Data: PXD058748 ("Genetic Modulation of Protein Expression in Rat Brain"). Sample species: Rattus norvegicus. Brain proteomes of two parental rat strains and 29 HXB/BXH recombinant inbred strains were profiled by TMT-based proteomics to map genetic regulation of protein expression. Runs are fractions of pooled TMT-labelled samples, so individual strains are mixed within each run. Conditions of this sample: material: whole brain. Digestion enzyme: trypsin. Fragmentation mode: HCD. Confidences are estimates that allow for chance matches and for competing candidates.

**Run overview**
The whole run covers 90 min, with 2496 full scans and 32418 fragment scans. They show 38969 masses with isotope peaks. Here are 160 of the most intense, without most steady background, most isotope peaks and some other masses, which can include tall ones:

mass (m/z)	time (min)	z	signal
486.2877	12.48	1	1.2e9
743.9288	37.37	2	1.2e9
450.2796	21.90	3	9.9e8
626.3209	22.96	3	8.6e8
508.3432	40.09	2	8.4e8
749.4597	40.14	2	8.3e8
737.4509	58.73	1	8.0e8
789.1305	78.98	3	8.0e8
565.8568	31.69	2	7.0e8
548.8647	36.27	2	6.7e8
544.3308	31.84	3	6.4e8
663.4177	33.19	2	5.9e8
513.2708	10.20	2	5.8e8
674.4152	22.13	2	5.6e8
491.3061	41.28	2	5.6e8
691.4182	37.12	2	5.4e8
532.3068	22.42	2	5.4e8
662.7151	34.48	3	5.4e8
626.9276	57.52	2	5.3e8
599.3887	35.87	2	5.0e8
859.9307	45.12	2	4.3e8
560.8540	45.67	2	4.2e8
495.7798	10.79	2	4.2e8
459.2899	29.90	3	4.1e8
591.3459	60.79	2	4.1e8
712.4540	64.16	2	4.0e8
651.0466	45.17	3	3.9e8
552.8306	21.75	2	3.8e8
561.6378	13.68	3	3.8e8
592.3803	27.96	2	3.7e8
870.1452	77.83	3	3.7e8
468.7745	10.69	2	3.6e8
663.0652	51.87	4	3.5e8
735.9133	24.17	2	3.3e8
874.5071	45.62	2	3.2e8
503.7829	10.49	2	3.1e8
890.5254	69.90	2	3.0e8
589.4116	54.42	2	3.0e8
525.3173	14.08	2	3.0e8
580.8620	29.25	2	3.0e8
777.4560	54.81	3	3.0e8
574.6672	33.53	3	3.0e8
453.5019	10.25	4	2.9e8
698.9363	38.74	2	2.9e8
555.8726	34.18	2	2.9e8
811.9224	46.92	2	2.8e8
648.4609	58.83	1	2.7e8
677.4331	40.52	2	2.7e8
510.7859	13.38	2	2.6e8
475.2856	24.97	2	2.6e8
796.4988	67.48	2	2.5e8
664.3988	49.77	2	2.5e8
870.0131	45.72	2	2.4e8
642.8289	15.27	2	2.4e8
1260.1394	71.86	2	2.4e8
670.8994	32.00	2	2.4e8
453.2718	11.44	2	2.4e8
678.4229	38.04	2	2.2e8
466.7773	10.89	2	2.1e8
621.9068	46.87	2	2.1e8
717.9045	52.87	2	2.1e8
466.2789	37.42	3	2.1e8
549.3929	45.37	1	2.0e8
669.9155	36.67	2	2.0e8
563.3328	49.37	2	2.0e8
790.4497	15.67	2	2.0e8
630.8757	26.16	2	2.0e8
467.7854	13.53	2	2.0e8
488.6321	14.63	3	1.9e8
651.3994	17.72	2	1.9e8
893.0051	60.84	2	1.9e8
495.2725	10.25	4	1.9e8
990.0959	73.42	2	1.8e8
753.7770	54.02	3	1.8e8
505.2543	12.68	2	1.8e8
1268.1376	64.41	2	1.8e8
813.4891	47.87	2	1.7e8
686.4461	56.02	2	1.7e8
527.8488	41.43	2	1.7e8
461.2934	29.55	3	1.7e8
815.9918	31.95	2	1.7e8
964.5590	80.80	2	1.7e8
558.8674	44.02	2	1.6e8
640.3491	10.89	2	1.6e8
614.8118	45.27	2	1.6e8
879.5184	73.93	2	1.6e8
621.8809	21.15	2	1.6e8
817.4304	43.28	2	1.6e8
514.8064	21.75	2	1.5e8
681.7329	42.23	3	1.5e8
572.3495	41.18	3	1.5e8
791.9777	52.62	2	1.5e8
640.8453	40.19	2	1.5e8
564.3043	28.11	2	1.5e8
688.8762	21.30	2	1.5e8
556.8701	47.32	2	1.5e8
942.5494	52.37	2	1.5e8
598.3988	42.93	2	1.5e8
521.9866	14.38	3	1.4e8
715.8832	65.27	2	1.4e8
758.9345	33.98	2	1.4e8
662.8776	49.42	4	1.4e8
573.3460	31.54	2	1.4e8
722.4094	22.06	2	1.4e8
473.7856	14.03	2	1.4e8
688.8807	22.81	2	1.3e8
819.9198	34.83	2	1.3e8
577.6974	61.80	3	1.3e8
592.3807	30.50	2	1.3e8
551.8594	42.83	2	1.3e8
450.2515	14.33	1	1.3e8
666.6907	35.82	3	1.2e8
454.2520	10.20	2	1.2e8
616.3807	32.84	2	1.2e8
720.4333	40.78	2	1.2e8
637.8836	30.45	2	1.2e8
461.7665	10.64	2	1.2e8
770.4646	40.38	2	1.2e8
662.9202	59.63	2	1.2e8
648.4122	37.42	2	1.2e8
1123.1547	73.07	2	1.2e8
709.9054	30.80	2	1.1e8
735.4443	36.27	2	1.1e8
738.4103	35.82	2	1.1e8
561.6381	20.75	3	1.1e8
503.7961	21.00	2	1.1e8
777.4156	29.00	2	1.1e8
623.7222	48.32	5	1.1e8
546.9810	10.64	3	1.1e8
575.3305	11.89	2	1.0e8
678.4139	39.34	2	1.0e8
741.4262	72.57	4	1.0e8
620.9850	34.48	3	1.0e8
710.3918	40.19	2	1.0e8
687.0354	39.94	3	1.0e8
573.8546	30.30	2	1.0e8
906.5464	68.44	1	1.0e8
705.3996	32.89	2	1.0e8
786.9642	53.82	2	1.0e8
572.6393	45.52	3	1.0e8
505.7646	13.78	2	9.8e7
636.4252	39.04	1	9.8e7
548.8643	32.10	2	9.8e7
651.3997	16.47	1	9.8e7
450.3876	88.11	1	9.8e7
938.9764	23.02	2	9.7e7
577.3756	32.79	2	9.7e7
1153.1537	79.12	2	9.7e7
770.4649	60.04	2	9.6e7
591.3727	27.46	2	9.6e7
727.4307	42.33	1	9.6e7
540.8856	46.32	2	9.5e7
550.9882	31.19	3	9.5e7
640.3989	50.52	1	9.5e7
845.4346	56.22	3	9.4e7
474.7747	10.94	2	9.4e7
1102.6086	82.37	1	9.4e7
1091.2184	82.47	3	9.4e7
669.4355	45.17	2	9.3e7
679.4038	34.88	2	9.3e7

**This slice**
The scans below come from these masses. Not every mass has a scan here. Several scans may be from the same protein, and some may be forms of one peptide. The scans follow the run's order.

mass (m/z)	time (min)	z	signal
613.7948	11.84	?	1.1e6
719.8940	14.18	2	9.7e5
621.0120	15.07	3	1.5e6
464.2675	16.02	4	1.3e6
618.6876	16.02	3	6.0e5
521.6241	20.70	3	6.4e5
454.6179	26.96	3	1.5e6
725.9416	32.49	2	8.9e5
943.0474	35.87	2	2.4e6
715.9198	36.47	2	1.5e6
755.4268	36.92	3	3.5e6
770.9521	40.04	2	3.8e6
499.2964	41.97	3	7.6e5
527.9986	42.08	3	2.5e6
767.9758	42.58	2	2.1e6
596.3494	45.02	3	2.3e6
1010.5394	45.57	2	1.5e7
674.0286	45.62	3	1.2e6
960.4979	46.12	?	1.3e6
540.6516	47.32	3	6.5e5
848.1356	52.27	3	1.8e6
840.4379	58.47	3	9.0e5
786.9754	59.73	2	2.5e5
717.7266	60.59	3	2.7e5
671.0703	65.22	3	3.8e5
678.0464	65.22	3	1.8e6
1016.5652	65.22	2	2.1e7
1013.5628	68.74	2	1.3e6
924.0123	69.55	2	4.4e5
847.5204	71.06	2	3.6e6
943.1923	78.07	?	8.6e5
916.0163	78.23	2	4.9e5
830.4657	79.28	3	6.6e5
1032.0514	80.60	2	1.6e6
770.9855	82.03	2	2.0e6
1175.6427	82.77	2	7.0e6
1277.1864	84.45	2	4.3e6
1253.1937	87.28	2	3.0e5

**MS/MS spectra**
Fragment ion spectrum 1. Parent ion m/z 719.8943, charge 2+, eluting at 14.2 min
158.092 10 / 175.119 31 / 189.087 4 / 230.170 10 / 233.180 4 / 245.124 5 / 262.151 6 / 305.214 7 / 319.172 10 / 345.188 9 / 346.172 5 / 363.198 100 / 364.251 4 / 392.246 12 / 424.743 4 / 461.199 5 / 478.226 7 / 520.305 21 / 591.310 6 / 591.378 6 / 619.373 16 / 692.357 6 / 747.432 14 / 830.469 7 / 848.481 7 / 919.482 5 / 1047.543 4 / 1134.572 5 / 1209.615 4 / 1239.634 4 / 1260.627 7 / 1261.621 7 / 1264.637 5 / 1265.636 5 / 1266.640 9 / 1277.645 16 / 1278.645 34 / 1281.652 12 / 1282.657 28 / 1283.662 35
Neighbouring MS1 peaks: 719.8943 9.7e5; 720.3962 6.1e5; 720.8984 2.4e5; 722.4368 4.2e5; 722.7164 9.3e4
Assigned peaks: [(175.119, "y1"), (262.151, "y2"), (363.198, "y3"), (478.226, "y4"), (591.310, "y5"), (692.357, "y6"), (919.482, "y8"), (1047.543, "y9"), (392.246, "b1"), (520.305, "b2"), (619.373, "b3"), (747.432, "b4"), (848.481, "b5"), (158.092, "y1-NH3"), (245.124, "y2-NH3"), (345.188, "y3-H2O"), (346.172, "y3-NH3"), (461.199, "y4-NH3"), (830.469, "b5-H2O"), (364.251, "a1"), (591.378, "a3"), (189.087, "internal TS"), (305.214, "whole tag")]
What it could be:
1. [+304.2071]-SQVQTIDTSR (99%)

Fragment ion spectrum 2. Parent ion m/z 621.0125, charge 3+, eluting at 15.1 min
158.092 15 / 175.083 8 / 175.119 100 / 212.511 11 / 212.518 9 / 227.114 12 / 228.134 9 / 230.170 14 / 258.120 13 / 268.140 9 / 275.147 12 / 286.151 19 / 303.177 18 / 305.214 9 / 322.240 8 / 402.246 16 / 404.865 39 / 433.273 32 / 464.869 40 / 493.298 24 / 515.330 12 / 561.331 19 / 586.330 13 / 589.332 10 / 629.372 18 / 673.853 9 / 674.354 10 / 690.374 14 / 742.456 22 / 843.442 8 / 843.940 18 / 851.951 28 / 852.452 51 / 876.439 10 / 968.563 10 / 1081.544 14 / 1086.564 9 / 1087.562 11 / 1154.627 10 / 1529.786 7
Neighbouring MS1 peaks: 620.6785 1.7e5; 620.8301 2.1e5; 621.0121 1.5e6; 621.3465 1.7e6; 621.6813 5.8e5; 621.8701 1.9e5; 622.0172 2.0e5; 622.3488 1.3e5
Assigned peaks: [(175.119, "y1"), (303.177, "y2"), (402.246, "y3"), (515.330, "y4"), (629.372, "y5"), (742.456, "y6"), (493.298, "y8++"), (586.330, "y10++"), (433.273, "b1"), (561.331, "b2"), (690.374, "b3"), (876.439, "b5"), (673.853, "b9++"), (158.092, "y1-NH3"), (286.151, "y2-NH3"), (968.563, "y8-NH3"), (1154.627, "y10-NH3"), (228.134, "internal LN"), (305.214, "whole tag"), (674.354, "b9++ isotope")]
What it could be:
1. [+304.2071]-QQEGESRLNLVQR (99%)

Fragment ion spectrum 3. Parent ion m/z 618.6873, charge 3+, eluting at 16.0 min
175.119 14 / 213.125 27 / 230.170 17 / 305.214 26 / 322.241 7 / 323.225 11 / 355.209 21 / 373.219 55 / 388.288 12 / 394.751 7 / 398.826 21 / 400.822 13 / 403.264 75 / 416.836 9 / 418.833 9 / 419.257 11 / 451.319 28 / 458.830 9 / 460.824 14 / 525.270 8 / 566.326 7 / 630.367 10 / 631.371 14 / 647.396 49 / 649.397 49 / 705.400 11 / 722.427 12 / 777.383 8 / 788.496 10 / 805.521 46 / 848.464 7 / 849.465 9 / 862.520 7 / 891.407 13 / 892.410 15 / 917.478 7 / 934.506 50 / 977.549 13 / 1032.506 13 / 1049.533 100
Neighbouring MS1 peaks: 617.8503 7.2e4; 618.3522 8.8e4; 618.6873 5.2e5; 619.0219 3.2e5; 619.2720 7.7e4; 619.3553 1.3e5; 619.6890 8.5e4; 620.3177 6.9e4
Assigned peaks: [(451.319, "y1"), (805.521, "y4"), (403.264, "y4++"), (419.257, "b1"), (566.326, "b2"), (722.427, "b3"), (934.506, "b5"), (1049.533, "b6"), (525.270, "b6++"), (788.496, "y4-NH3"), (394.751, "y4-NH3++"), (705.400, "b3-NH3"), (917.478, "b5-NH3"), (1032.506, "b6-NH3"), (355.209, "internal PTR"), (305.214, "whole tag")]
What it could be:
1. [+304.2071]-NFRPDDPTRK[+304.2071] (99%)

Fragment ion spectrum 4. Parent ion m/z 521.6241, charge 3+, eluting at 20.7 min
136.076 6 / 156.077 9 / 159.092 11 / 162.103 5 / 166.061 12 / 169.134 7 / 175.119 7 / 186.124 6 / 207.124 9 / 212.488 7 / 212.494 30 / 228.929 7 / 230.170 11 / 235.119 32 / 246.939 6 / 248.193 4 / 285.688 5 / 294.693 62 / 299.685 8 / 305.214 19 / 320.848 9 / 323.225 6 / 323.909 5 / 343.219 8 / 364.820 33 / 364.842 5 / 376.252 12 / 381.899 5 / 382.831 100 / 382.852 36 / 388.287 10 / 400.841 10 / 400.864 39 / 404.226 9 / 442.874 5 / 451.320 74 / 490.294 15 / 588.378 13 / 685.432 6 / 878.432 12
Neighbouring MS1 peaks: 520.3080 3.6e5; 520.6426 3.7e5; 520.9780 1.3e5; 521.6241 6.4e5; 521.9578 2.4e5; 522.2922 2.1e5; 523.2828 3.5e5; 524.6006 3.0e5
Assigned peaks: [(451.320, "y1"), (588.378, "y2"), (294.693, "y2++"), (685.432, "y3"), (343.219, "y3++"), (376.252, "b1"), (490.294, "b2"), (878.432, "b5"), (159.092, "Imm-W"), (305.214, "whole tag")]
What it could be:
1. [+304.2071]-ANWSDPHK[+304.2071] (95%)

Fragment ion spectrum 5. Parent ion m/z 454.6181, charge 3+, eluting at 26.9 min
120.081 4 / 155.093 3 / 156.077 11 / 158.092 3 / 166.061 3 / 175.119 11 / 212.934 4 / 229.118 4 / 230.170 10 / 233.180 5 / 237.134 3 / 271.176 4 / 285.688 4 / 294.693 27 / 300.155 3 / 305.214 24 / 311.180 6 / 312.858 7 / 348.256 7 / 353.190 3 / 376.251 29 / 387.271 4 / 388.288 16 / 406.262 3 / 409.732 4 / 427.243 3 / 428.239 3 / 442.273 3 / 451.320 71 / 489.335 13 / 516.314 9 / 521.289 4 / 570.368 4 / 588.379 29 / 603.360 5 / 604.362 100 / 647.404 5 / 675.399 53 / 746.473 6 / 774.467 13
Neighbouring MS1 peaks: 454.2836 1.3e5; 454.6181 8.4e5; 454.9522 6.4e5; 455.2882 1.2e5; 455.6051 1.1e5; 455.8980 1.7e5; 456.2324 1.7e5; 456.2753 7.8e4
Assigned peaks: [(451.320, "y1"), (588.379, "y2"), (294.693, "y2++"), (376.251, "b1"), (489.335, "b2"), (604.362, "b3"), (675.399, "b4"), (774.467, "b5"), (570.368, "y2-H2O"), (348.256, "a1"), (647.404, "a4"), (746.473, "a5"), (229.118, "internal LD"), (237.134, "internal VH"), (300.155, "internal LDA"), (305.214, "whole tag")]
What it could be:
1. [+304.2071]-ALDAVHK[+304.2071] (99%)

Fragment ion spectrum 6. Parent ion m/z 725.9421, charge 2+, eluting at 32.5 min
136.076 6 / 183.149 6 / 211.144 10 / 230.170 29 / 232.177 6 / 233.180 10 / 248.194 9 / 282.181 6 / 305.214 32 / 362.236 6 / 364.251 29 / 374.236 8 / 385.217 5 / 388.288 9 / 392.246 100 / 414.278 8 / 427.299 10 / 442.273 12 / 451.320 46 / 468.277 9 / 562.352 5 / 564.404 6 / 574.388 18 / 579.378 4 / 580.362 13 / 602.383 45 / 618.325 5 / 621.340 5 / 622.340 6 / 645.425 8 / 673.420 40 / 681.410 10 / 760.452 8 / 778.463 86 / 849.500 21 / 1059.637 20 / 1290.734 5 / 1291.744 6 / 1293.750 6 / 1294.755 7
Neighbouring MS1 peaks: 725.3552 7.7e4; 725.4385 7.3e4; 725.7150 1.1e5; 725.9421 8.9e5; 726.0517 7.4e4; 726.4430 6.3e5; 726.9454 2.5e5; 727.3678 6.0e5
Assigned peaks: [(451.320, "y1"), (580.362, "y2"), (681.410, "y3"), (778.463, "y4"), (849.500, "y5"), (1059.637, "y7"), (392.246, "b1"), (602.383, "b3"), (673.420, "b4"), (562.352, "y2-H2O"), (760.452, "y4-H2O"), (364.251, "a1"), (574.388, "a3"), (645.425, "a4"), (183.149, "internal PL-CO"), (211.144, "internal PL"), (282.181, "internal PLA"), (305.214, "whole tag")]
What it could be:
1. [+304.2071]-SPLAPTEK[+304.2071] (99%)

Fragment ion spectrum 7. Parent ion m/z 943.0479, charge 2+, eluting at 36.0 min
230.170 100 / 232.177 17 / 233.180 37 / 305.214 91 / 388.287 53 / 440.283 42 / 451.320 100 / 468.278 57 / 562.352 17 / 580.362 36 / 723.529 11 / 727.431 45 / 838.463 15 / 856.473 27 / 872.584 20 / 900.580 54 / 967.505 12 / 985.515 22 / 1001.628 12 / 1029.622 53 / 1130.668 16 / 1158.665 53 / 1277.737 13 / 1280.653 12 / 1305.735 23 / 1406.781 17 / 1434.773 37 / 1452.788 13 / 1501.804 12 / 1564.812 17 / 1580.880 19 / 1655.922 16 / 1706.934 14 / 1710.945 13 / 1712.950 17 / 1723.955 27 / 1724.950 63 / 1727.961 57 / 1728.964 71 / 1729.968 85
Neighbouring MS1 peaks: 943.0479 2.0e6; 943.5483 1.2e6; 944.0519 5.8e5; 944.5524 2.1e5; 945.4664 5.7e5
Assigned peaks: [(451.320, "y1"), (580.362, "y2"), (727.431, "y3"), (856.473, "y4"), (985.515, "y5"), (468.278, "b1"), (900.580, "b2"), (1029.622, "b3"), (1158.665, "b4"), (1305.735, "b5"), (1434.773, "b6"), (562.352, "y2-H2O"), (838.463, "y4-H2O"), (967.505, "y5-H2O"), (440.283, "a1"), (872.584, "a2"), (1001.628, "a3"), (1130.668, "a4"), (1277.737, "a5"), (1406.781, "a6"), (305.214, "whole tag")]
What it could be:
1. [+304.2071]-YK[+304.2071]EEFEK[+304.2071] (99%)

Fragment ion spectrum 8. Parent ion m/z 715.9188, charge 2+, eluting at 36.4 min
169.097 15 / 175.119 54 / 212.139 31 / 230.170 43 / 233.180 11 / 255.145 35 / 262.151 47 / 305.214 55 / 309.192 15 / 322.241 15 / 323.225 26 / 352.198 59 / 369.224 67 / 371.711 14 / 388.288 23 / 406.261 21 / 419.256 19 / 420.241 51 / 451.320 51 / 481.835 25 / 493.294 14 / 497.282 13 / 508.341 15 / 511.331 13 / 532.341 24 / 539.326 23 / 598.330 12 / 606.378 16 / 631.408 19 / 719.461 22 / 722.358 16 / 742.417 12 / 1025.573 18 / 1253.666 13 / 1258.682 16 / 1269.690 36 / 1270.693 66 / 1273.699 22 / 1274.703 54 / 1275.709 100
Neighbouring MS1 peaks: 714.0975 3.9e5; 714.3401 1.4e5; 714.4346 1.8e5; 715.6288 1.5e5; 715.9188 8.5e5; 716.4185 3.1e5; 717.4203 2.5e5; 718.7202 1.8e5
Assigned peaks: [(175.119, "y1"), (369.224, "y3"), (497.282, "y4"), (598.330, "y5"), (1025.573, "y9"), (406.261, "b1"), (493.294, "b2"), (606.378, "b3"), (719.461, "b4"), (255.145, "y2-NH3"), (352.198, "y3-NH3"), (305.214, "whole tag")]
What it could be:
1. [+304.2071]-TSLLNTQPPR (99%)

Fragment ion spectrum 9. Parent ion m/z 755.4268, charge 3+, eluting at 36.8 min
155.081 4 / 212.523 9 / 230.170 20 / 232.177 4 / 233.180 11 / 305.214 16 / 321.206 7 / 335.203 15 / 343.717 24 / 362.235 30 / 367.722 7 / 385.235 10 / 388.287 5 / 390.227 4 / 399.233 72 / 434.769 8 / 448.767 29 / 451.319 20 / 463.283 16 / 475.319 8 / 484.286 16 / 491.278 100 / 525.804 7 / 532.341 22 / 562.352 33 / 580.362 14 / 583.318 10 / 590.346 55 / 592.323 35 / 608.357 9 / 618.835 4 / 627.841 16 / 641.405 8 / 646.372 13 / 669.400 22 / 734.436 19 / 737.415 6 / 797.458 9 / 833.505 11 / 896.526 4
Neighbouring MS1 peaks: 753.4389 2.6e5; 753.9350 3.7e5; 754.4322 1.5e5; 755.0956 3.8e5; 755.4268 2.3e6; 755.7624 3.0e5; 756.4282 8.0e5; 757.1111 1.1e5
Assigned peaks: [(451.319, "y1"), (580.362, "y2"), (362.235, "b1"), (475.319, "b2"), (532.341, "b3"), (669.400, "b4"), (335.203, "b4++"), (797.458, "b5"), (399.233, "b5++"), (896.526, "b6"), (448.767, "b6++"), (484.286, "b7++"), (592.323, "b9++"), (627.841, "b10++"), (562.352, "y2-H2O"), (734.436, "y4-CH4SO"), (833.505, "y5-CH4SO"), (390.227, "b5-H2O++"), (525.804, "b8-H2O++"), (583.318, "b9-H2O++"), (618.835, "b10-H2O++"), (641.405, "a4"), (305.214, "whole tag")]
What it could be:
1. [+304.2071]-GLGHQVATDALVAM[+15.9949]EK[+304.2071] (99%)

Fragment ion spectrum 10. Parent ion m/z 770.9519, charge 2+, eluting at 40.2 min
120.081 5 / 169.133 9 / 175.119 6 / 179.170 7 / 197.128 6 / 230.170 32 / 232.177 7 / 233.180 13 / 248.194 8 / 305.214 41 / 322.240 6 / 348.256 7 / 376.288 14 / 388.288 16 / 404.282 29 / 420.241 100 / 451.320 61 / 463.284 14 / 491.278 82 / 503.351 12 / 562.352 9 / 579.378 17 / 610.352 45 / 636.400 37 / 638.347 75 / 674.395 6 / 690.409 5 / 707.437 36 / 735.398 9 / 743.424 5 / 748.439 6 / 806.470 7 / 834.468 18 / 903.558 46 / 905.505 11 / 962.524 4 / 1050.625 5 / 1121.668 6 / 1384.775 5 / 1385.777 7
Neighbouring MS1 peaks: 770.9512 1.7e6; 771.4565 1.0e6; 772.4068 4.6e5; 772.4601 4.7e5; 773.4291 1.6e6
Assigned peaks: [(451.320, "y1"), (579.378, "y2"), (636.400, "y3"), (707.437, "y4"), (903.558, "y6"), (1050.625, "y7"), (1121.668, "y8"), (420.241, "b1"), (491.278, "b2"), (638.347, "b3"), (735.398, "b4"), (834.468, "b5"), (905.505, "b6"), (962.524, "b7"), (562.352, "y2-NH3"), (690.409, "y4-NH3"), (463.284, "a2"), (610.352, "a3"), (806.470, "a5"), (169.133, "internal PV-CO"), (197.128, "internal PV"), (120.081, "Imm-F"), (305.214, "whole tag")]
What it could be:
1. [+304.2071]-DAFPVAGQK[+304.2071] (99%)

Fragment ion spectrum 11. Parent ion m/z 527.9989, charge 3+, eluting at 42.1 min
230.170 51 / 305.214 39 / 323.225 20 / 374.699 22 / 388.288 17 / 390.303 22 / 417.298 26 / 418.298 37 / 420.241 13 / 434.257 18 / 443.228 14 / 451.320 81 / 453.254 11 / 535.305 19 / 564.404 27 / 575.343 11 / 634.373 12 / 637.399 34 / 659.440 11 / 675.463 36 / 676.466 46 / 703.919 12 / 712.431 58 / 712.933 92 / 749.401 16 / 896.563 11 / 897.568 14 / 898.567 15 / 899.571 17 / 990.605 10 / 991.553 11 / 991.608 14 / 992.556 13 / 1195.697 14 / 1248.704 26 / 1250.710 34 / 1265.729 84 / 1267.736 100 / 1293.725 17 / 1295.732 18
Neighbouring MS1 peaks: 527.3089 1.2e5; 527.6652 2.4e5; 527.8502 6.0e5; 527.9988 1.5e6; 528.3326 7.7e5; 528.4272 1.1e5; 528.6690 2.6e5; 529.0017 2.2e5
Assigned peaks: [(451.320, "y1"), (564.404, "y2"), (417.298, "y4++"), (434.257, "b1"), (535.305, "b2"), (634.373, "b3"), (749.401, "b4"), (453.254, "b5++"), (305.214, "whole tag")]
What it could be:
1. [+304.2071]-ETVDRLLK[+304.2071] (95%)

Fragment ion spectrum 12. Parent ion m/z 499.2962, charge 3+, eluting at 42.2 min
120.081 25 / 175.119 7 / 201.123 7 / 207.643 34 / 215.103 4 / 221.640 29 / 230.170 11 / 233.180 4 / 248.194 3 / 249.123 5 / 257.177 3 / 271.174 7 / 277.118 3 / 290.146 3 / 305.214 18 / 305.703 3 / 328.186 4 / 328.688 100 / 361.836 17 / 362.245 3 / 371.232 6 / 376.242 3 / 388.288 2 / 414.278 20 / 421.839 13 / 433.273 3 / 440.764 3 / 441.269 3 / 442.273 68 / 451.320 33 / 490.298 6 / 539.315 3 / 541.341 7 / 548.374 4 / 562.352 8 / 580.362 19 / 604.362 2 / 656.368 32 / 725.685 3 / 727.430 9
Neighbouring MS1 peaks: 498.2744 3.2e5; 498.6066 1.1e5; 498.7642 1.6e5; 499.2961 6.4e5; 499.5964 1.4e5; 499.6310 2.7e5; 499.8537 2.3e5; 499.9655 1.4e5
Assigned peaks: [(451.320, "y1"), (580.362, "y2"), (727.430, "y3"), (442.273, "b1"), (221.640, "b1++"), (541.341, "b2"), (271.174, "b2++"), (656.368, "b3"), (328.688, "b3++"), (562.352, "y2-H2O"), (414.278, "a1"), (215.103, "internal VD"), (249.123, "internal FE-CO"), (277.118, "internal FE"), (328.186, "internal VDI"), (120.081, "Imm-F"), (305.214, "whole tag")]
What it could be:
1. [+304.2071]-HVDIFEK[+304.2071] (99%)

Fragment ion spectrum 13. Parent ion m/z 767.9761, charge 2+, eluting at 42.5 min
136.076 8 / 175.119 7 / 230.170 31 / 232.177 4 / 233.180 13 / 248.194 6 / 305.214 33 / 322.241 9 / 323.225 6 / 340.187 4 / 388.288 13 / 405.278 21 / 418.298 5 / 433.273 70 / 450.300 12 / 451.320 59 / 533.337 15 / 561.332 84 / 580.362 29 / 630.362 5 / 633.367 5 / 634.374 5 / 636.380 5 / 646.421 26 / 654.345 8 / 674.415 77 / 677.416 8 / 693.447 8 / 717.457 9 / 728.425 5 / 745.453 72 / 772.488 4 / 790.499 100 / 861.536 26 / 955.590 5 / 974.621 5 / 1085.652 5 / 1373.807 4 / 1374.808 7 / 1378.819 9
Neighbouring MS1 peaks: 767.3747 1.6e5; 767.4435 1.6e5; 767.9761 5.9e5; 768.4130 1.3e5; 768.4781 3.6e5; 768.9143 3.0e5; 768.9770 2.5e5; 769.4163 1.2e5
Assigned peaks: [(451.320, "y1"), (580.362, "y2"), (693.447, "y3"), (790.499, "y4"), (861.536, "y5"), (974.621, "y6"), (433.273, "b1"), (561.332, "b2"), (674.415, "b3"), (745.453, "b4"), (955.590, "b6"), (772.488, "y4-H2O"), (1085.652, "y7-NH3"), (728.425, "b4-NH3"), (405.278, "a1"), (533.337, "a2"), (646.421, "a3"), (717.457, "a4"), (340.187, "internal PLE"), (305.214, "whole tag")]
What it could be:
1. [+304.2071]-QQLAPLEK[+304.2071] (99%)

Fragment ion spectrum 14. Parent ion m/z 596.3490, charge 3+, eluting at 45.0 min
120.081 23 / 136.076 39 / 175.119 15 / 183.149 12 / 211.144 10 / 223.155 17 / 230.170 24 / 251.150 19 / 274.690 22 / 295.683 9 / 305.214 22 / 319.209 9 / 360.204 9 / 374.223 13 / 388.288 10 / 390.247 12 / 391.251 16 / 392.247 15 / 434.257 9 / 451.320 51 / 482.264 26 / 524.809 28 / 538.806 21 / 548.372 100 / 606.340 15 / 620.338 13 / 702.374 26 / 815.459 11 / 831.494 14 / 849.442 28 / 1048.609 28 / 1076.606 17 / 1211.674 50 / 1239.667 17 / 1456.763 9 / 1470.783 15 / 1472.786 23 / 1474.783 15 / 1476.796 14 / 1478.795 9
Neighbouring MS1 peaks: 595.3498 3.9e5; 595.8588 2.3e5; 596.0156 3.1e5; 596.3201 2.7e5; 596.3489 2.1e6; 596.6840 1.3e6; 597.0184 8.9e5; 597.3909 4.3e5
Assigned peaks: [(451.320, "y1"), (548.372, "y2"), (274.690, "y2++"), (434.257, "b1"), (295.683, "b2++"), (360.204, "b3++"), (482.264, "b5++"), (1076.606, "b6"), (538.806, "b6++"), (1239.667, "b7"), (620.338, "b7++"), (702.374, "b3-NH3"), (849.442, "b4-NH3"), (1048.609, "a6"), (1211.674, "a7"), (183.149, "internal PL-CO"), (211.144, "internal PL"), (120.081, "Imm-F"), (136.076, "Imm-Y"), (305.214, "whole tag")]
What it could be:
1. [+304.2071]-EREFPLYPK[+304.2071] (99%)

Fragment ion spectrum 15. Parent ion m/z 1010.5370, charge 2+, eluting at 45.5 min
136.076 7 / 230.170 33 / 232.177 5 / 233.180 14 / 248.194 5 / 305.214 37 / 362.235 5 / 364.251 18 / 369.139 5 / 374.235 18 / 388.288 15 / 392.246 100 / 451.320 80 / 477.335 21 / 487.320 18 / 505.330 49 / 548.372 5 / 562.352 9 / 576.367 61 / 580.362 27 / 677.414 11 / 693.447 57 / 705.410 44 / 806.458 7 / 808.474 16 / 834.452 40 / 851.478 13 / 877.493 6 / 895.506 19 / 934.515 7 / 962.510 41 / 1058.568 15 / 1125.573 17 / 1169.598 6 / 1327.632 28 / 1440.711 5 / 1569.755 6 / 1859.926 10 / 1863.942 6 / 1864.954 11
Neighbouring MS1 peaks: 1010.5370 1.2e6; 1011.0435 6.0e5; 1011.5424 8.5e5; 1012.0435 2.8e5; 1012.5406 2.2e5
Assigned peaks: [(451.320, "y1"), (580.362, "y2"), (693.447, "y3"), (808.474, "y4"), (895.506, "y5"), (1058.568, "y6"), (392.246, "b1"), (505.330, "b2"), (576.367, "b3"), (705.410, "b4"), (834.452, "b5"), (962.510, "b6"), (1125.573, "b7"), (1327.632, "b9"), (1440.711, "b10"), (1569.755, "b11"), (562.352, "y2-H2O"), (877.493, "y5-H2O"), (1169.598, "y7-NH3"), (487.320, "b2-H2O"), (364.251, "a1"), (477.335, "a2"), (548.372, "a3"), (677.414, "a4"), (806.458, "a5"), (934.515, "a6"), (136.076, "Imm-Y"), (305.214, "whole tag")]
What it could be:
1. [+304.2071]-SIAEEQYSDLEK[+304.2071] (99%)

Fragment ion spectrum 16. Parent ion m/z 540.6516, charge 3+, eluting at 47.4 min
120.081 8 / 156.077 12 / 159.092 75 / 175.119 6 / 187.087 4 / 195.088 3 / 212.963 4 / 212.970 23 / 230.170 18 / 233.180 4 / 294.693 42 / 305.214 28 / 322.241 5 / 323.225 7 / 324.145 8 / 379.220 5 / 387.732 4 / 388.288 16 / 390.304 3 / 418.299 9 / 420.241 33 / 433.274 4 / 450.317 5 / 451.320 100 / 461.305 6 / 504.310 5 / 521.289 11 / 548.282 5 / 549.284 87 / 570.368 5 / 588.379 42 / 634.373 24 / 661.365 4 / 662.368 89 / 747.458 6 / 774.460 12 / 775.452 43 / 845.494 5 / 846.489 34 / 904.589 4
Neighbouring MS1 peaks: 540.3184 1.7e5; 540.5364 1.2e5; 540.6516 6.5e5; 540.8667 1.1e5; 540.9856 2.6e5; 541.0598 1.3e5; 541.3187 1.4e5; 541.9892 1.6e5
Assigned peaks: [(451.320, "y1"), (588.379, "y2"), (294.693, "y2++"), (774.460, "y3"), (387.732, "y3++"), (845.494, "y4"), (420.241, "b1"), (549.284, "b2"), (662.368, "b3"), (775.452, "b4"), (846.489, "b5"), (570.368, "y2-H2O"), (379.220, "y3-NH3++"), (521.289, "a2"), (634.373, "a3"), (747.458, "a4"), (324.145, "internal WH"), (159.092, "Imm-W"), (305.214, "whole tag")]
What it could be:
1. [+304.2071]-DEIIAWHK[+304.2071] (99%)

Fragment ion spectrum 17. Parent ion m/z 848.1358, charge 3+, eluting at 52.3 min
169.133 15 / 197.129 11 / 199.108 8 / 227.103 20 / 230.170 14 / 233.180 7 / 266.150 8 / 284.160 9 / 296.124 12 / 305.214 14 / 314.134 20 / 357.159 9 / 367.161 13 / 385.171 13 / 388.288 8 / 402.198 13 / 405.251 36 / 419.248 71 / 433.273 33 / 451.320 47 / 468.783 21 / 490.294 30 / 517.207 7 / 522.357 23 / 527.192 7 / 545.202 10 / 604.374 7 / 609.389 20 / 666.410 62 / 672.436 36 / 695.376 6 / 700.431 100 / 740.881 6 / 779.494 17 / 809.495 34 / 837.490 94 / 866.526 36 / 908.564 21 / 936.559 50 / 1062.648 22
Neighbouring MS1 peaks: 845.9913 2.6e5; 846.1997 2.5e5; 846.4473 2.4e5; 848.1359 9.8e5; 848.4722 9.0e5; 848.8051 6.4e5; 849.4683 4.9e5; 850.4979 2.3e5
Assigned peaks: [(451.320, "y1"), (522.357, "y2"), (609.389, "y3"), (666.410, "y4"), (779.494, "y5"), (866.526, "y6"), (1062.648, "y8"), (433.273, "b1"), (490.294, "b2"), (700.431, "b4"), (837.490, "b5"), (419.248, "b5++"), (936.559, "b6"), (468.783, "b6++"), (740.881, "b11++"), (672.436, "a4"), (809.495, "a5"), (908.564, "a6"), (169.133, "internal VP-CO"), (197.129, "internal VP"), (199.108, "internal PE-CO"), (227.103, "internal PE"), (266.150, "internal PVS-H2O"), (284.160, "internal PVS"), (296.124, "internal PES-H2O"), (314.134, "internal PES"), (357.159, "internal C[+57.0215]PV"), (385.171, "internal PESA"), (545.202, "internal PESAC[+57.0215]"), (305.214, "whole tag")]
What it could be:
1. [+304.2071]-QGPLHVPESAC[+57.0215]PVSLGSAK[+304.2071] (99%)

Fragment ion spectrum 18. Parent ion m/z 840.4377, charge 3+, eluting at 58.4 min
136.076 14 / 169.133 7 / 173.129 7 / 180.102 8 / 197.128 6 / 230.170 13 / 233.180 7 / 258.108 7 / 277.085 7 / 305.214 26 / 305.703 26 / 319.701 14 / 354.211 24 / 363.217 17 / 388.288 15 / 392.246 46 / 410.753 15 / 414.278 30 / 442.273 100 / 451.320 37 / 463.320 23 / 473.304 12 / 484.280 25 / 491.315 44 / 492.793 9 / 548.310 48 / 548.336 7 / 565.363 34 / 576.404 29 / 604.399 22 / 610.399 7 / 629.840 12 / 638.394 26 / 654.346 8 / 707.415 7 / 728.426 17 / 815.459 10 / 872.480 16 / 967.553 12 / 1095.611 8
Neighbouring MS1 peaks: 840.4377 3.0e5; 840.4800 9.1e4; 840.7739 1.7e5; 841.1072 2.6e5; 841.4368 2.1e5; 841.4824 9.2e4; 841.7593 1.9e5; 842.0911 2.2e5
Assigned peaks: [(451.320, "y1"), (565.363, "y2"), (728.426, "y3"), (815.459, "y4"), (872.480, "y5"), (442.273, "b1"), (638.394, "b3"), (319.701, "b3++"), (363.217, "b4++"), (967.553, "b6"), (484.280, "b6++"), (1095.611, "b7"), (548.310, "b7++"), (629.840, "b8++"), (548.336, "y2-NH3"), (707.415, "b4-H2O"), (354.211, "b4-H2O++"), (410.753, "b5-H2O++"), (414.278, "a1"), (610.399, "a3"), (169.133, "internal PV-CO"), (197.128, "internal PV"), (258.108, "internal EQ"), (277.085, "internal M[+15.9949]E"), (654.346, "internal PVSLEQ"), (136.076, "Imm-Y"), (305.214, "whole tag")]
What it could be:
1. [+304.2071]-HPVSLEQYLM[+15.9949]EGSYNK[+304.2071] (99%)

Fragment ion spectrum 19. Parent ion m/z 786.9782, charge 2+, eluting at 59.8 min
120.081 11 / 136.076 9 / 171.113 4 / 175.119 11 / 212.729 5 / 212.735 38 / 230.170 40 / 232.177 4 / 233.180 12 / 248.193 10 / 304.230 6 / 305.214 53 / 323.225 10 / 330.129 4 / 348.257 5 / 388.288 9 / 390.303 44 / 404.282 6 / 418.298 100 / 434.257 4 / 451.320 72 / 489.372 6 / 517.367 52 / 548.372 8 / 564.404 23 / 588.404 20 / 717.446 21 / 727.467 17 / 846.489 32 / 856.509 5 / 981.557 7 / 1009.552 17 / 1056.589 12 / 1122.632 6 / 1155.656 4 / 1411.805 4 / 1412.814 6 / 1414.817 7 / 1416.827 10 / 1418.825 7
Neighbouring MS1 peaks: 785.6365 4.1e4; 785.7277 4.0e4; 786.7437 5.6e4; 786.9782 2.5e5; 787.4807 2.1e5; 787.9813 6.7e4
Assigned peaks: [(451.320, "y1"), (564.404, "y2"), (727.467, "y3"), (856.509, "y4"), (1056.589, "y6"), (1155.656, "y7"), (418.298, "b1"), (517.367, "b2"), (588.404, "b3"), (717.446, "b4"), (846.489, "b5"), (1009.552, "b6"), (1122.632, "b7"), (390.303, "a1"), (489.372, "a2"), (981.557, "a6"), (171.113, "internal VA"), (330.129, "internal AEE"), (136.076, "Imm-Y"), (305.214, "whole tag")]
What it could be:
1. [+304.2071]-LVAEEYLK[+304.2071] (99%)

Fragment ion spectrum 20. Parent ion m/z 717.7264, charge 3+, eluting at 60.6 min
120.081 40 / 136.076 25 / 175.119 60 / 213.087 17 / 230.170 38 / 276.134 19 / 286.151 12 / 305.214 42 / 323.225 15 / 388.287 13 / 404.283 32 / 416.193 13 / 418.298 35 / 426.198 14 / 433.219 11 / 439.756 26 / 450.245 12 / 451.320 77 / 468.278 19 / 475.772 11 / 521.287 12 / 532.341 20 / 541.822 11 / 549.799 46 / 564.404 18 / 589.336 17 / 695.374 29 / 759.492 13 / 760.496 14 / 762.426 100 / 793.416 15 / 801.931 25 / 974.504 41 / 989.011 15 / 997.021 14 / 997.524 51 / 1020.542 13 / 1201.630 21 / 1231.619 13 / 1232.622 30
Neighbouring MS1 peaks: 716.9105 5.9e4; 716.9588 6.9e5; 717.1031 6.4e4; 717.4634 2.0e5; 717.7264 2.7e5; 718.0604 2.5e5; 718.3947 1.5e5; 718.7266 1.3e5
Assigned peaks: [(175.119, "y1"), (450.245, "y3"), (762.426, "y6"), (974.504, "y8"), (1201.630, "y10"), (404.283, "b1"), (532.341, "b2"), (475.772, "b5++"), (589.336, "b7++"), (695.374, "b9++"), (801.931, "b11++"), (286.151, "y2-NH3"), (433.219, "y3-NH3"), (793.416, "b11-NH3++"), (213.087, "internal PD"), (276.134, "internal QF"), (426.198, "internal NPDV"), (120.081, "Imm-F"), (305.214, "whole tag")]
What it could be:
1. [+304.2071]-VQFRDLNPDVNVFQR (99%)

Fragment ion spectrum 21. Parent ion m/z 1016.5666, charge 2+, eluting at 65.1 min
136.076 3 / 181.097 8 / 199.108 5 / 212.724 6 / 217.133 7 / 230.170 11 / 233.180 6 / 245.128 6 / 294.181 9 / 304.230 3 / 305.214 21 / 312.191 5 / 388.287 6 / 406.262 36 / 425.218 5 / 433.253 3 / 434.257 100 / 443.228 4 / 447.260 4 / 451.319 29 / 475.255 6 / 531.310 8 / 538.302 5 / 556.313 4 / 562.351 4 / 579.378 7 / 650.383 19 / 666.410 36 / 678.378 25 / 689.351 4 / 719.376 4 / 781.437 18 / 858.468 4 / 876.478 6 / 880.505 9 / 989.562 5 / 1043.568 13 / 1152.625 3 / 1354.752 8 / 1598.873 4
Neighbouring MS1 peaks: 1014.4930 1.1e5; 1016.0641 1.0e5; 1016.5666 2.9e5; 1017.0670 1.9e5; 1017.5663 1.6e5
Assigned peaks: [(451.319, "y1"), (579.378, "y2"), (666.410, "y3"), (781.437, "y4"), (880.505, "y5"), (1043.568, "y6"), (1354.752, "y9"), (1598.873, "y11"), (434.257, "b1"), (531.310, "b2"), (678.378, "b3"), (876.478, "b5"), (989.562, "b6"), (1152.625, "b7"), (562.351, "y2-NH3"), (858.468, "b5-H2O"), (406.262, "a1"), (650.383, "a3"), (181.097, "internal PT-H2O"), (199.108, "internal PT"), (217.133, "internal PF-CO"), (245.128, "internal PF"), (294.181, "internal PTI-H2O"), (312.191, "internal PTI"), (443.228, "internal PFPT"), (475.255, "internal PTIY"), (556.313, "internal PFPTI"), (689.351, "internal PTIYVD"), (719.376, "internal PFPTIY"), (136.076, "Imm-Y"), (305.214, "whole tag")]
What it could be:
1. [+304.2071]-EPFPTIYVDSQK[+304.2071] (99%)

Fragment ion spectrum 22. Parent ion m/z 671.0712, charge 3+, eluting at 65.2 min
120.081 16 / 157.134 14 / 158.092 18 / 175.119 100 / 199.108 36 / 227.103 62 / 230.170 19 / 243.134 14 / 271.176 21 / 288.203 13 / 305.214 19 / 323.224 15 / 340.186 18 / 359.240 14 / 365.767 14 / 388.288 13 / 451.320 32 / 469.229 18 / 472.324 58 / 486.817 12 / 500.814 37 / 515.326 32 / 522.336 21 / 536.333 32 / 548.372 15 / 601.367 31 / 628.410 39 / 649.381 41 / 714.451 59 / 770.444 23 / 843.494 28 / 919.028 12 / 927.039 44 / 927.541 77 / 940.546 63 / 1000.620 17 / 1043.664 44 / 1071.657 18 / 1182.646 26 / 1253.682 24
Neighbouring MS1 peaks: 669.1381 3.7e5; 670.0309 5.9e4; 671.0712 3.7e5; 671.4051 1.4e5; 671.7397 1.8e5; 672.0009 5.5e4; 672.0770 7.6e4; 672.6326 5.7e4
Assigned peaks: [(175.119, "y1"), (288.203, "y2"), (359.240, "y3"), (472.324, "y4"), (601.367, "y5"), (714.451, "y6"), (843.494, "y7"), (940.546, "y8"), (1182.646, "y12"), (1253.682, "y13"), (323.224, "b3++"), (1000.620, "b8"), (500.814, "b8++"), (1071.657, "b9"), (536.333, "b9++"), (649.381, "b11++"), (770.444, "b13++"), (158.092, "y1-NH3"), (271.176, "y2-NH3"), (515.326, "b2-NH3"), (628.410, "b3-NH3"), (1043.664, "a9"), (199.108, "internal PE-CO"), (227.103, "internal PE"), (243.134, "internal EI"), (340.186, "internal PEI"), (469.229, "internal PEIE"), (305.214, "whole tag")]
What it could be:
1. [+304.2071]-RALIAGGGAPEIELALR (99%)

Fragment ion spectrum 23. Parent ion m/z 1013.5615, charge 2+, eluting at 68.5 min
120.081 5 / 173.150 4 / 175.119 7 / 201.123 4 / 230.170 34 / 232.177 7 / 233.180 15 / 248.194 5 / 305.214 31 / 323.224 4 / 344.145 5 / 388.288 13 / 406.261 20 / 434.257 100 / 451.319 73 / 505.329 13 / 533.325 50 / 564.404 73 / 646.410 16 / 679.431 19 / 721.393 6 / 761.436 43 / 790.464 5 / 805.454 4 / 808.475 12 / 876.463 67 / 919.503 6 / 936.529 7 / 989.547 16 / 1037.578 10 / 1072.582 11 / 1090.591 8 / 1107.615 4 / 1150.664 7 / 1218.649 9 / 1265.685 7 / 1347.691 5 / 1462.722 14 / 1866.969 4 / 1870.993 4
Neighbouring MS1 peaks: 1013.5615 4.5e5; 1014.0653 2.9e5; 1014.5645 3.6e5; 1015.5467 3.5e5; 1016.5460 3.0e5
Assigned peaks: [(451.319, "y1"), (564.404, "y2"), (679.431, "y3"), (808.475, "y4"), (936.529, "y5"), (1037.578, "y6"), (1150.664, "y7"), (1265.685, "y8"), (434.257, "b1"), (533.325, "b2"), (646.410, "b3"), (761.436, "b4"), (876.463, "b5"), (989.547, "b6"), (1090.591, "b7"), (1218.649, "b8"), (1347.691, "b9"), (1462.722, "b10"), (790.464, "y4-H2O"), (919.503, "y5-NH3"), (1072.582, "b7-H2O"), (406.261, "a1"), (505.329, "a2"), (344.145, "internal LDD"), (305.214, "whole tag")]
What it could be:
1. [+304.2071]-EVLDDLTQEDLK[+304.2071] (99%)

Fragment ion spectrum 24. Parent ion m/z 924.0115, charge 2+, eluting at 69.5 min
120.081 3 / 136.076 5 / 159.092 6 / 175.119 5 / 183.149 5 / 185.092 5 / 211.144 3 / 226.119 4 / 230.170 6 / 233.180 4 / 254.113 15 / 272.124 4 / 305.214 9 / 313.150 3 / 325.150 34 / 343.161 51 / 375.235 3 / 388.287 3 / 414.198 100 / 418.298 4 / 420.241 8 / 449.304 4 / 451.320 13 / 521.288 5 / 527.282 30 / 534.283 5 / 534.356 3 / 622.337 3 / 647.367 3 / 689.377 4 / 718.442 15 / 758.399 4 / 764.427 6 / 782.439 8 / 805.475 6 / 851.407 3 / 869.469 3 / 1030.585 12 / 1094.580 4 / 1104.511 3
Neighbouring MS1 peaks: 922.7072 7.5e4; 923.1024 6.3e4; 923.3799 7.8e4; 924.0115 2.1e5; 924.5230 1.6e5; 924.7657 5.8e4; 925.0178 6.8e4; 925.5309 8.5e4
Assigned peaks: [(451.320, "y1"), (782.439, "y4"), (869.469, "y5"), (1094.580, "y7"), (185.092, "b2"), (272.124, "b3"), (343.161, "b4"), (414.198, "b5"), (527.282, "b6"), (534.356, "y2-CH4SO"), (718.442, "y4-CH4SO"), (764.427, "y4-H2O"), (805.475, "y5-CH4SO"), (1030.585, "y7-CH4SO"), (254.113, "b3-H2O"), (325.150, "b4-H2O"), (183.149, "internal LP-CO"), (211.144, "internal LP"), (226.119, "internal PQ"), (313.150, "internal PQS"), (305.214, "whole tag")]
What it could be:
1. [+42.0106]-AASAALILPQSPSM[+15.9949]K[+304.2071] (90%)

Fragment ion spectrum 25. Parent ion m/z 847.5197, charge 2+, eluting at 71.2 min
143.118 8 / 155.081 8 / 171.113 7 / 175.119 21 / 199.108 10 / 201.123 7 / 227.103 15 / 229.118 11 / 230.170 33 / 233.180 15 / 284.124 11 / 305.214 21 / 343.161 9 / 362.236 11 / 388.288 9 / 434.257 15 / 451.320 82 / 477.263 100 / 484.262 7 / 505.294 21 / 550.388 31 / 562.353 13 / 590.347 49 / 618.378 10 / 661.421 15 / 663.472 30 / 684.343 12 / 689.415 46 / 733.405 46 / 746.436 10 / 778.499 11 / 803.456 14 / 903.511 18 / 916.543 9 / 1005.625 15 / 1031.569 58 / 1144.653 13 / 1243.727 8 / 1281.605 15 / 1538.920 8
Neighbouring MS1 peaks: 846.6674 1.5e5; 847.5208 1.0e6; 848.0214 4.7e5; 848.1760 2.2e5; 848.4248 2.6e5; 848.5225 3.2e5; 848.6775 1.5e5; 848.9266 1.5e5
Assigned peaks: [(451.320, "y1"), (550.388, "y2"), (663.472, "y3"), (778.499, "y4"), (1005.625, "y7"), (362.236, "b1"), (477.263, "b2"), (590.347, "b3"), (689.415, "b4"), (746.436, "b5"), (803.456, "b6"), (916.543, "b7"), (1031.569, "b8"), (1144.653, "b9"), (1243.727, "b10"), (562.353, "a3"), (661.421, "a4"), (143.118, "internal GL-CO"), (171.113, "internal GL"), (201.123, "internal DL-CO"), (229.118, "internal DL"), (343.161, "internal GGLD"), (305.214, "whole tag")]
What it could be:
1. [+304.2071]-GDLVGGLDIVK[+304.2071] (99%)

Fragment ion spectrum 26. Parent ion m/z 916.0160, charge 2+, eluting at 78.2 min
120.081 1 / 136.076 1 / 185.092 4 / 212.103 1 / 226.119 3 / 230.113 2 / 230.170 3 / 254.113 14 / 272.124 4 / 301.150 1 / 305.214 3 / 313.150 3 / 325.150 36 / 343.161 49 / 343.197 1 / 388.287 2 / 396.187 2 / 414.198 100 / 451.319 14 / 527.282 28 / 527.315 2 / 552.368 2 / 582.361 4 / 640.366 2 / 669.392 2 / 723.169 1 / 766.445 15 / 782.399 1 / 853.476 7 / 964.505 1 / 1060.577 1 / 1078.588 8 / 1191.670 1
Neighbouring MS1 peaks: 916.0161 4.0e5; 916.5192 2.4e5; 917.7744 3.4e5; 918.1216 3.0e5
Against scan 24, this peptide measures about 15.99 Da lighter. Recurring here: scan 24's b2, b3, b4, b5, b6 and y1. Moved by the same mass: that scan's y4 to 766.445, y5 to 853.476, y7 to 1078.588.
Assigned peaks: [(451.319, "y1"), (582.361, "y2"), (669.392, "y3"), (766.445, "y4"), (853.476, "y5"), (1078.588, "y7"), (1191.670, "y8"), (185.092, "b2"), (272.124, "b3"), (343.161, "b4"), (414.198, "b5"), (527.282, "b6"), (640.366, "b7"), (964.505, "y6-NH3"), (1060.577, "y7-H2O"), (254.113, "b3-H2O"), (325.150, "b4-H2O"), (396.187, "b5-H2O"), (212.103, "internal ASA-H2O"), (226.119, "internal PQ"), (230.113, "internal ASA"), (301.150, "internal ASAA"), (313.150, "internal PQS"), (343.197, "internal SAAL"), (305.214, "whole tag")]
What it could be:
1. [+42.0106]-AASAALILPQSPSMK[+304.2071] (99%)

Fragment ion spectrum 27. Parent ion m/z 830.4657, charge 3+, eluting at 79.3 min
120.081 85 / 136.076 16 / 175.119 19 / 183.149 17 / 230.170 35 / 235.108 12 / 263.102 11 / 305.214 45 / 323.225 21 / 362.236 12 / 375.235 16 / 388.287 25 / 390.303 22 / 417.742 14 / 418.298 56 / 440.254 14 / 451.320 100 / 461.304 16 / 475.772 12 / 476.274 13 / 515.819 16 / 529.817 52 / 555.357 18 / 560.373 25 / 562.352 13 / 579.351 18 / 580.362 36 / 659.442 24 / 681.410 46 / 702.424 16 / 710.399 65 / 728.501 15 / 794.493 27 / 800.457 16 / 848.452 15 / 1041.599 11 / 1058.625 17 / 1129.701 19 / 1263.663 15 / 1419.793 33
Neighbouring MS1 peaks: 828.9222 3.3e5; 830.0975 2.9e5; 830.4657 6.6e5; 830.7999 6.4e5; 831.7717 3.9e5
Assigned peaks: [(451.320, "y1"), (580.362, "y2"), (681.410, "y3"), (794.493, "y4"), (418.298, "b1"), (1058.625, "b6"), (529.817, "b6++"), (579.351, "b7++"), (1419.793, "b9"), (710.399, "b9++"), (848.452, "b11++"), (562.352, "y2-H2O"), (800.457, "b4-NH3"), (1041.599, "b6-NH3"), (390.303, "a1"), (235.108, "internal FD-CO"), (263.102, "internal FD"), (120.081, "Imm-F"), (305.214, "whole tag")]
What it could be:
1. [+304.2071]-IRENIQVFDFELTEK[+304.2071] (99%)

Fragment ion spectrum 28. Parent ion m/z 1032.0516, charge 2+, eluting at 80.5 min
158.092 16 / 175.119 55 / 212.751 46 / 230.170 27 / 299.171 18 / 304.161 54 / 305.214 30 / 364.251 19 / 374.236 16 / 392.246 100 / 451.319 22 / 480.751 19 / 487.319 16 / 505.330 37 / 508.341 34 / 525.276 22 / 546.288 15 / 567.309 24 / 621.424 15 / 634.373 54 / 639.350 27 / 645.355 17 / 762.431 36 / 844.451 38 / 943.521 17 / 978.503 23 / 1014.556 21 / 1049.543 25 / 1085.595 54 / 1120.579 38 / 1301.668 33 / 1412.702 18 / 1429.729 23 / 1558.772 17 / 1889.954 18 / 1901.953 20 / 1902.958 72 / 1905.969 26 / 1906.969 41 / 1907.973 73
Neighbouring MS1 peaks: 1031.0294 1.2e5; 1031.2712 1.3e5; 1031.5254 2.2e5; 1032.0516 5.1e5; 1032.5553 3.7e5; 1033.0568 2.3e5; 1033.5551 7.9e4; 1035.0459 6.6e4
Assigned peaks: [(175.119, "y1"), (304.161, "y2"), (546.288, "y4"), (645.355, "y5"), (844.451, "y7"), (943.521, "y8"), (1014.556, "y9"), (1085.595, "y10"), (1301.668, "y12"), (1429.729, "y13"), (1558.772, "y14"), (392.246, "b1"), (505.330, "b2"), (634.373, "b3"), (762.431, "b4"), (978.503, "b6"), (1049.543, "b7"), (1120.579, "b8"), (158.092, "y1-NH3"), (1412.702, "y13-NH3"), (487.319, "b2-H2O"), (364.251, "a1"), (299.171, "internal VAQ"), (305.214, "whole tag")]
What it could be:
1. [+304.2071]-SLEQSEAAVAQVLEER (99%)

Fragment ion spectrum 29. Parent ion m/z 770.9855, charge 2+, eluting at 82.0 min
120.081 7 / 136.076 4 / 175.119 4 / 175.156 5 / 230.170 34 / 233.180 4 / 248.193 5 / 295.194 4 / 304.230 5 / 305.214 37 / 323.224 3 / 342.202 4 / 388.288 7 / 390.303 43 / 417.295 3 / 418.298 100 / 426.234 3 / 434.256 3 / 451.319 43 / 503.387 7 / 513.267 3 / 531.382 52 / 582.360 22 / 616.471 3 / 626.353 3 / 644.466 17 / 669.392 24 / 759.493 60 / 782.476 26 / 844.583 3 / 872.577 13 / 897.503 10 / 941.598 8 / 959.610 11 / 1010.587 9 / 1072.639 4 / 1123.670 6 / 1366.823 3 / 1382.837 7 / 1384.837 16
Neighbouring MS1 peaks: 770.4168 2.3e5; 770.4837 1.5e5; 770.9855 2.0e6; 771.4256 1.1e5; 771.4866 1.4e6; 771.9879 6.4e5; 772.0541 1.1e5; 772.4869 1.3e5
Assigned peaks: [(451.319, "y1"), (582.360, "y2"), (669.392, "y3"), (782.476, "y4"), (897.503, "y5"), (1010.587, "y6"), (1123.670, "y7"), (418.298, "b1"), (531.382, "b2"), (644.466, "b3"), (759.493, "b4"), (872.577, "b5"), (959.610, "b6"), (941.598, "b6-H2O"), (1072.639, "b7-H2O"), (390.303, "a1"), (503.387, "a2"), (616.471, "a3"), (844.583, "a5"), (342.202, "internal ILD"), (305.214, "whole tag")]
What it could be:
1. [+304.2071]-LILDLSMK[+304.2071] (99%)

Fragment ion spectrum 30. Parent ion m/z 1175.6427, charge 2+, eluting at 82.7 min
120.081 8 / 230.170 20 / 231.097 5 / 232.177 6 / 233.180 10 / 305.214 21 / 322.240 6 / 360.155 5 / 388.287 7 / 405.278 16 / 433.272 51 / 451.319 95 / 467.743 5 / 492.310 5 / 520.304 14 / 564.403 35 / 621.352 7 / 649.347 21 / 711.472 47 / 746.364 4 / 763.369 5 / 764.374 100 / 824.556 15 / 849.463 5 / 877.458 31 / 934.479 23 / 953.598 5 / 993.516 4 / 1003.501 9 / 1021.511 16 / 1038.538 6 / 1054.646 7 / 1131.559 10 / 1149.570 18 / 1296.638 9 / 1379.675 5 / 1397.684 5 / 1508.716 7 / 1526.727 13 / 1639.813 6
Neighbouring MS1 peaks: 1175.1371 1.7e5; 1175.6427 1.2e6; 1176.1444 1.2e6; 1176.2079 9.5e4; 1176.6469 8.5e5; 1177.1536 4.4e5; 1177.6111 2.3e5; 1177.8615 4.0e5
Assigned peaks: [(451.319, "y1"), (564.403, "y2"), (711.472, "y3"), (824.556, "y4"), (953.598, "y5"), (1054.646, "y6"), (433.272, "b1"), (520.304, "b2"), (649.347, "b3"), (764.374, "b4"), (877.458, "b5"), (934.479, "b6"), (1021.511, "b7"), (1149.570, "b8"), (1296.638, "b9"), (1397.684, "b10"), (1526.727, "b11"), (1639.813, "b12"), (746.364, "b4-H2O"), (1003.501, "b7-H2O"), (1131.559, "b8-H2O"), (1379.675, "b10-H2O"), (1508.716, "b11-H2O"), (405.278, "a1"), (492.310, "a2"), (621.352, "a3"), (849.463, "a5"), (993.516, "a7"), (231.097, "internal TE"), (120.081, "Imm-F"), (305.214, "whole tag")]
What it could be:
1. [+304.2071]-QSEDLGSQFTEIFIK[+304.2071] (99%)

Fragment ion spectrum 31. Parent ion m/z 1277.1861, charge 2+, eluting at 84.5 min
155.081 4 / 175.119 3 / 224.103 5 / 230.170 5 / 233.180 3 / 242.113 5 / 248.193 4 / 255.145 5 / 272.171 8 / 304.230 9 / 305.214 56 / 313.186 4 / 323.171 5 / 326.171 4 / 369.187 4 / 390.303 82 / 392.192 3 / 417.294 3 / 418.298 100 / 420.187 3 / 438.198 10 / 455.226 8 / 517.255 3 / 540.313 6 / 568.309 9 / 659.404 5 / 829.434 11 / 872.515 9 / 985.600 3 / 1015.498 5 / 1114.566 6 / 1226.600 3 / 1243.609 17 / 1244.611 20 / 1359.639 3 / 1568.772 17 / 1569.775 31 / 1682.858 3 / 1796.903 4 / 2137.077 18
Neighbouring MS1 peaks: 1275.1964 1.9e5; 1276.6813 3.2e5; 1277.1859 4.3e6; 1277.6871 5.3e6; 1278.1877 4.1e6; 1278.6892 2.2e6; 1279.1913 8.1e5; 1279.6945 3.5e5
Assigned peaks: [(175.119, "y1"), (272.171, "y2"), (517.255, "y4"), (829.434, "y7"), (1015.498, "y9"), (1114.566, "y10"), (1243.609, "y11"), (1568.772, "y14"), (418.298, "b1"), (659.404, "b4"), (872.515, "b6"), (985.600, "b7"), (255.145, "y2-NH3"), (369.187, "y3-NH3"), (390.303, "a1"), (155.081, "internal PG"), (224.103, "internal PGS-H2O"), (242.113, "internal PGS"), (313.186, "internal ALQ"), (326.171, "internal PLD"), (455.226, "internal PGSVN"), (568.309, "internal PGSVNI"), (305.214, "whole tag"), (1244.611, "y11 isotope"), (1569.775, "y14 isotope")]
What it could be:
1. [+304.2071]-IPGSVNIPLDEVGEALQMNPR (99%)

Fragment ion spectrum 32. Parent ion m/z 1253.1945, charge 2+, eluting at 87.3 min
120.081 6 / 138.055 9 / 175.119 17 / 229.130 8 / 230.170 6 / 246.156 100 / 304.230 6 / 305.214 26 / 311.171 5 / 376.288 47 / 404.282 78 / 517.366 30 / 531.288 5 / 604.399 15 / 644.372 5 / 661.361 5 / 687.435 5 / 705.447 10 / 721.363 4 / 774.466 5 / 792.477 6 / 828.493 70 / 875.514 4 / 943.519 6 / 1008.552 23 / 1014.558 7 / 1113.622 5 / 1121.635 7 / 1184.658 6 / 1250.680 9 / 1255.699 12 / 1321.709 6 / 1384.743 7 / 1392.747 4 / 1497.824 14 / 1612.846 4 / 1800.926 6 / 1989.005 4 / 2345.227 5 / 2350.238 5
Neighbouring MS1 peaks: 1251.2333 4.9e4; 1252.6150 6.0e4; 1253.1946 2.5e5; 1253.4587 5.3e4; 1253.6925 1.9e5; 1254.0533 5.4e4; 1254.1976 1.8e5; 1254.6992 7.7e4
Assigned peaks: [(175.119, "y1"), (246.156, "y2"), (531.288, "y5"), (644.372, "y6"), (828.493, "y8"), (943.519, "y9"), (1014.558, "y10"), (1113.622, "y11"), (1184.658, "y12"), (1255.699, "y13"), (1384.743, "y14"), (1497.824, "y15"), (1612.846, "y16"), (1800.926, "y18"), (1989.005, "y20"), (404.282, "b1"), (517.366, "b2"), (604.399, "b3"), (705.447, "b4"), (792.477, "b5"), (1008.552, "b7"), (1121.635, "b8"), (1250.680, "b9"), (1321.709, "b10"), (1392.747, "b11"), (229.130, "y2-NH3"), (687.435, "b4-H2O"), (774.466, "b5-H2O"), (875.514, "b6-H2O"), (376.288, "a1"), (305.214, "whole tag")]
What it could be:
1. [+304.2071]-VLSTSTDLEAAVADALLLGDAR (99%)

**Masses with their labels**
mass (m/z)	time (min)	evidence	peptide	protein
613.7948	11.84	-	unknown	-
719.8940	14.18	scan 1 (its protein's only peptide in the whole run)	[+304.2071]-SQVQTIDTSR	Myrip (rests on one peptide)
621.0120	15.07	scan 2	[+304.2071]-QQEGESRLNLVQR	Ldhb (or a close relative)
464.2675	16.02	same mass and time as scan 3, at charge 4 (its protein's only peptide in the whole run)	[+304.2071]-NFRPDDPTRK[+304.2071]	Dnm2 (rests on one peptide)
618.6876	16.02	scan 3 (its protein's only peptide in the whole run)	[+304.2071]-NFRPDDPTRK[+304.2071]	Dnm2 (rests on one peptide)
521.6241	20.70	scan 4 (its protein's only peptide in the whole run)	[+304.2071]-ANWSDPHK[+304.2071]	Dcxr (rests on one peptide)
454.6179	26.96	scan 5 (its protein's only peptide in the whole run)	[+304.2071]-ALDAVHK[+304.2071]	Atrx (rests on one peptide)
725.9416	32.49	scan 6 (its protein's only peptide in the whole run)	[+304.2071]-SPLAPTEK[+304.2071]	Lpgat1 (rests on one peptide)
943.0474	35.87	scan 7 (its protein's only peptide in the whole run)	[+304.2071]-YK[+304.2071]EEFEK[+304.2071]	Lasp1 (rests on one peptide)
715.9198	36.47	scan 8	[+304.2071]-TSLLNTQPPR	Clasp1
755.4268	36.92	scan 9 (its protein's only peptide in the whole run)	[+304.2071]-GLGHQVATDALVAM[+15.9949]EK[+304.2071]	Rtcb (rests on one peptide)
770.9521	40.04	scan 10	[+304.2071]-DAFPVAGQK[+304.2071]	Rad23b
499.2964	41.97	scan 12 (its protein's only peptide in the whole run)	[+304.2071]-HVDIFEK[+304.2071]	Senp6 (rests on one peptide)
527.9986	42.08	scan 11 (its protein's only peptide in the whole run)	[+304.2071]-ETVDRLLK[+304.2071]	Gabrb2 (or a close relative) (rests on one peptide)
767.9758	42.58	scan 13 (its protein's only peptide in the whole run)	[+304.2071]-QQLAPLEK[+304.2071]	Mcu (rests on one peptide)
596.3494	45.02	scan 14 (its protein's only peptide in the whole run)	[+304.2071]-EREFPLYPK[+304.2071]	Uvrag (rests on one peptide)
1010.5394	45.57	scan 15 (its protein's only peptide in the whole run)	[+304.2071]-SIAEEQYSDLEK[+304.2071]	Rock2 (rests on one peptide)
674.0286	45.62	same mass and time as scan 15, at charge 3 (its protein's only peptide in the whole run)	[+304.2071]-SIAEEQYSDLEK[+304.2071]	Rock2 (rests on one peptide)
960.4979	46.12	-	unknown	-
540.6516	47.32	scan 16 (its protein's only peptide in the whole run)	[+304.2071]-DEIIAWHK[+304.2071]	Trrap (rests on one peptide)
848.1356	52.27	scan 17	[+304.2071]-QGPLHVPESAC[+57.0215]PVSLGSAK[+304.2071]	Psd3
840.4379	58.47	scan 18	[+304.2071]-HPVSLEQYLM[+15.9949]EGSYNK[+304.2071]	Psmd8
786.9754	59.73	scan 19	[+304.2071]-LVAEEYLK[+304.2071]	Psd3
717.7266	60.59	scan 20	[+304.2071]-VQFRDLNPDVNVFQR	Atp6v0a1
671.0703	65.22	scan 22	[+304.2071]-RALIAGGGAPEIELALR	Cct4
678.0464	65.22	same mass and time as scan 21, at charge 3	[+304.2071]-EPFPTIYVDSQK[+304.2071]	Nars1
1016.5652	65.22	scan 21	[+304.2071]-EPFPTIYVDSQK[+304.2071]	Nars1
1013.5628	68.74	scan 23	[+304.2071]-EVLDDLTQEDLK[+304.2071]	Ltn1
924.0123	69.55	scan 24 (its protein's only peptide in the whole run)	[+42.0106]-AASAALILPQSPSM[+15.9949]K[+304.2071]	Commd10 (rests on one peptide)
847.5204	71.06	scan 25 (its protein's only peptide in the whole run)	[+304.2071]-GDLVGGLDIVK[+304.2071]	Glrx3 (rests on one peptide)
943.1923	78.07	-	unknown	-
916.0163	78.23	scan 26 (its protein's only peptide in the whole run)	[+42.0106]-AASAALILPQSPSMK[+304.2071]	Commd10 (rests on one peptide)
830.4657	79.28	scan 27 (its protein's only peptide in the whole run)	[+304.2071]-IRENIQVFDFELTEK[+304.2071]	Akr1e2 (rests on one peptide)
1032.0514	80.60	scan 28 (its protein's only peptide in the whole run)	[+304.2071]-SLEQSEAAVAQVLEER	Prosapip1 (rests on one peptide)
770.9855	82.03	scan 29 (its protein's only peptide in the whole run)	[+304.2071]-LILDLSMK[+304.2071]	Sms (rests on one peptide)
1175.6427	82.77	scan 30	[+304.2071]-QSEDLGSQFTEIFIK[+304.2071]	Uso1
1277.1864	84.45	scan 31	[+304.2071]-IPGSVNIPLDEVGEALQMNPR	Tstd3
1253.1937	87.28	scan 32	[+304.2071]-VLSTSTDLEAAVADALLLGDAR	Clasp1

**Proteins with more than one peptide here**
- Scans 8 and 32: 2 peptides of Cytoplasmic linker associated protein 1 (Clasp1, F1LNQ9). These scans cover residues 802-823 and 1285-1294 of its 1578 residues.
- Scans 17 and 19: 2 peptides of Pleckstrin and Sec7 domain containing 3 (Psd3, A0A8I5Y8H6). These scans cover residues 485-503 and 865-872 of its 1296 residues.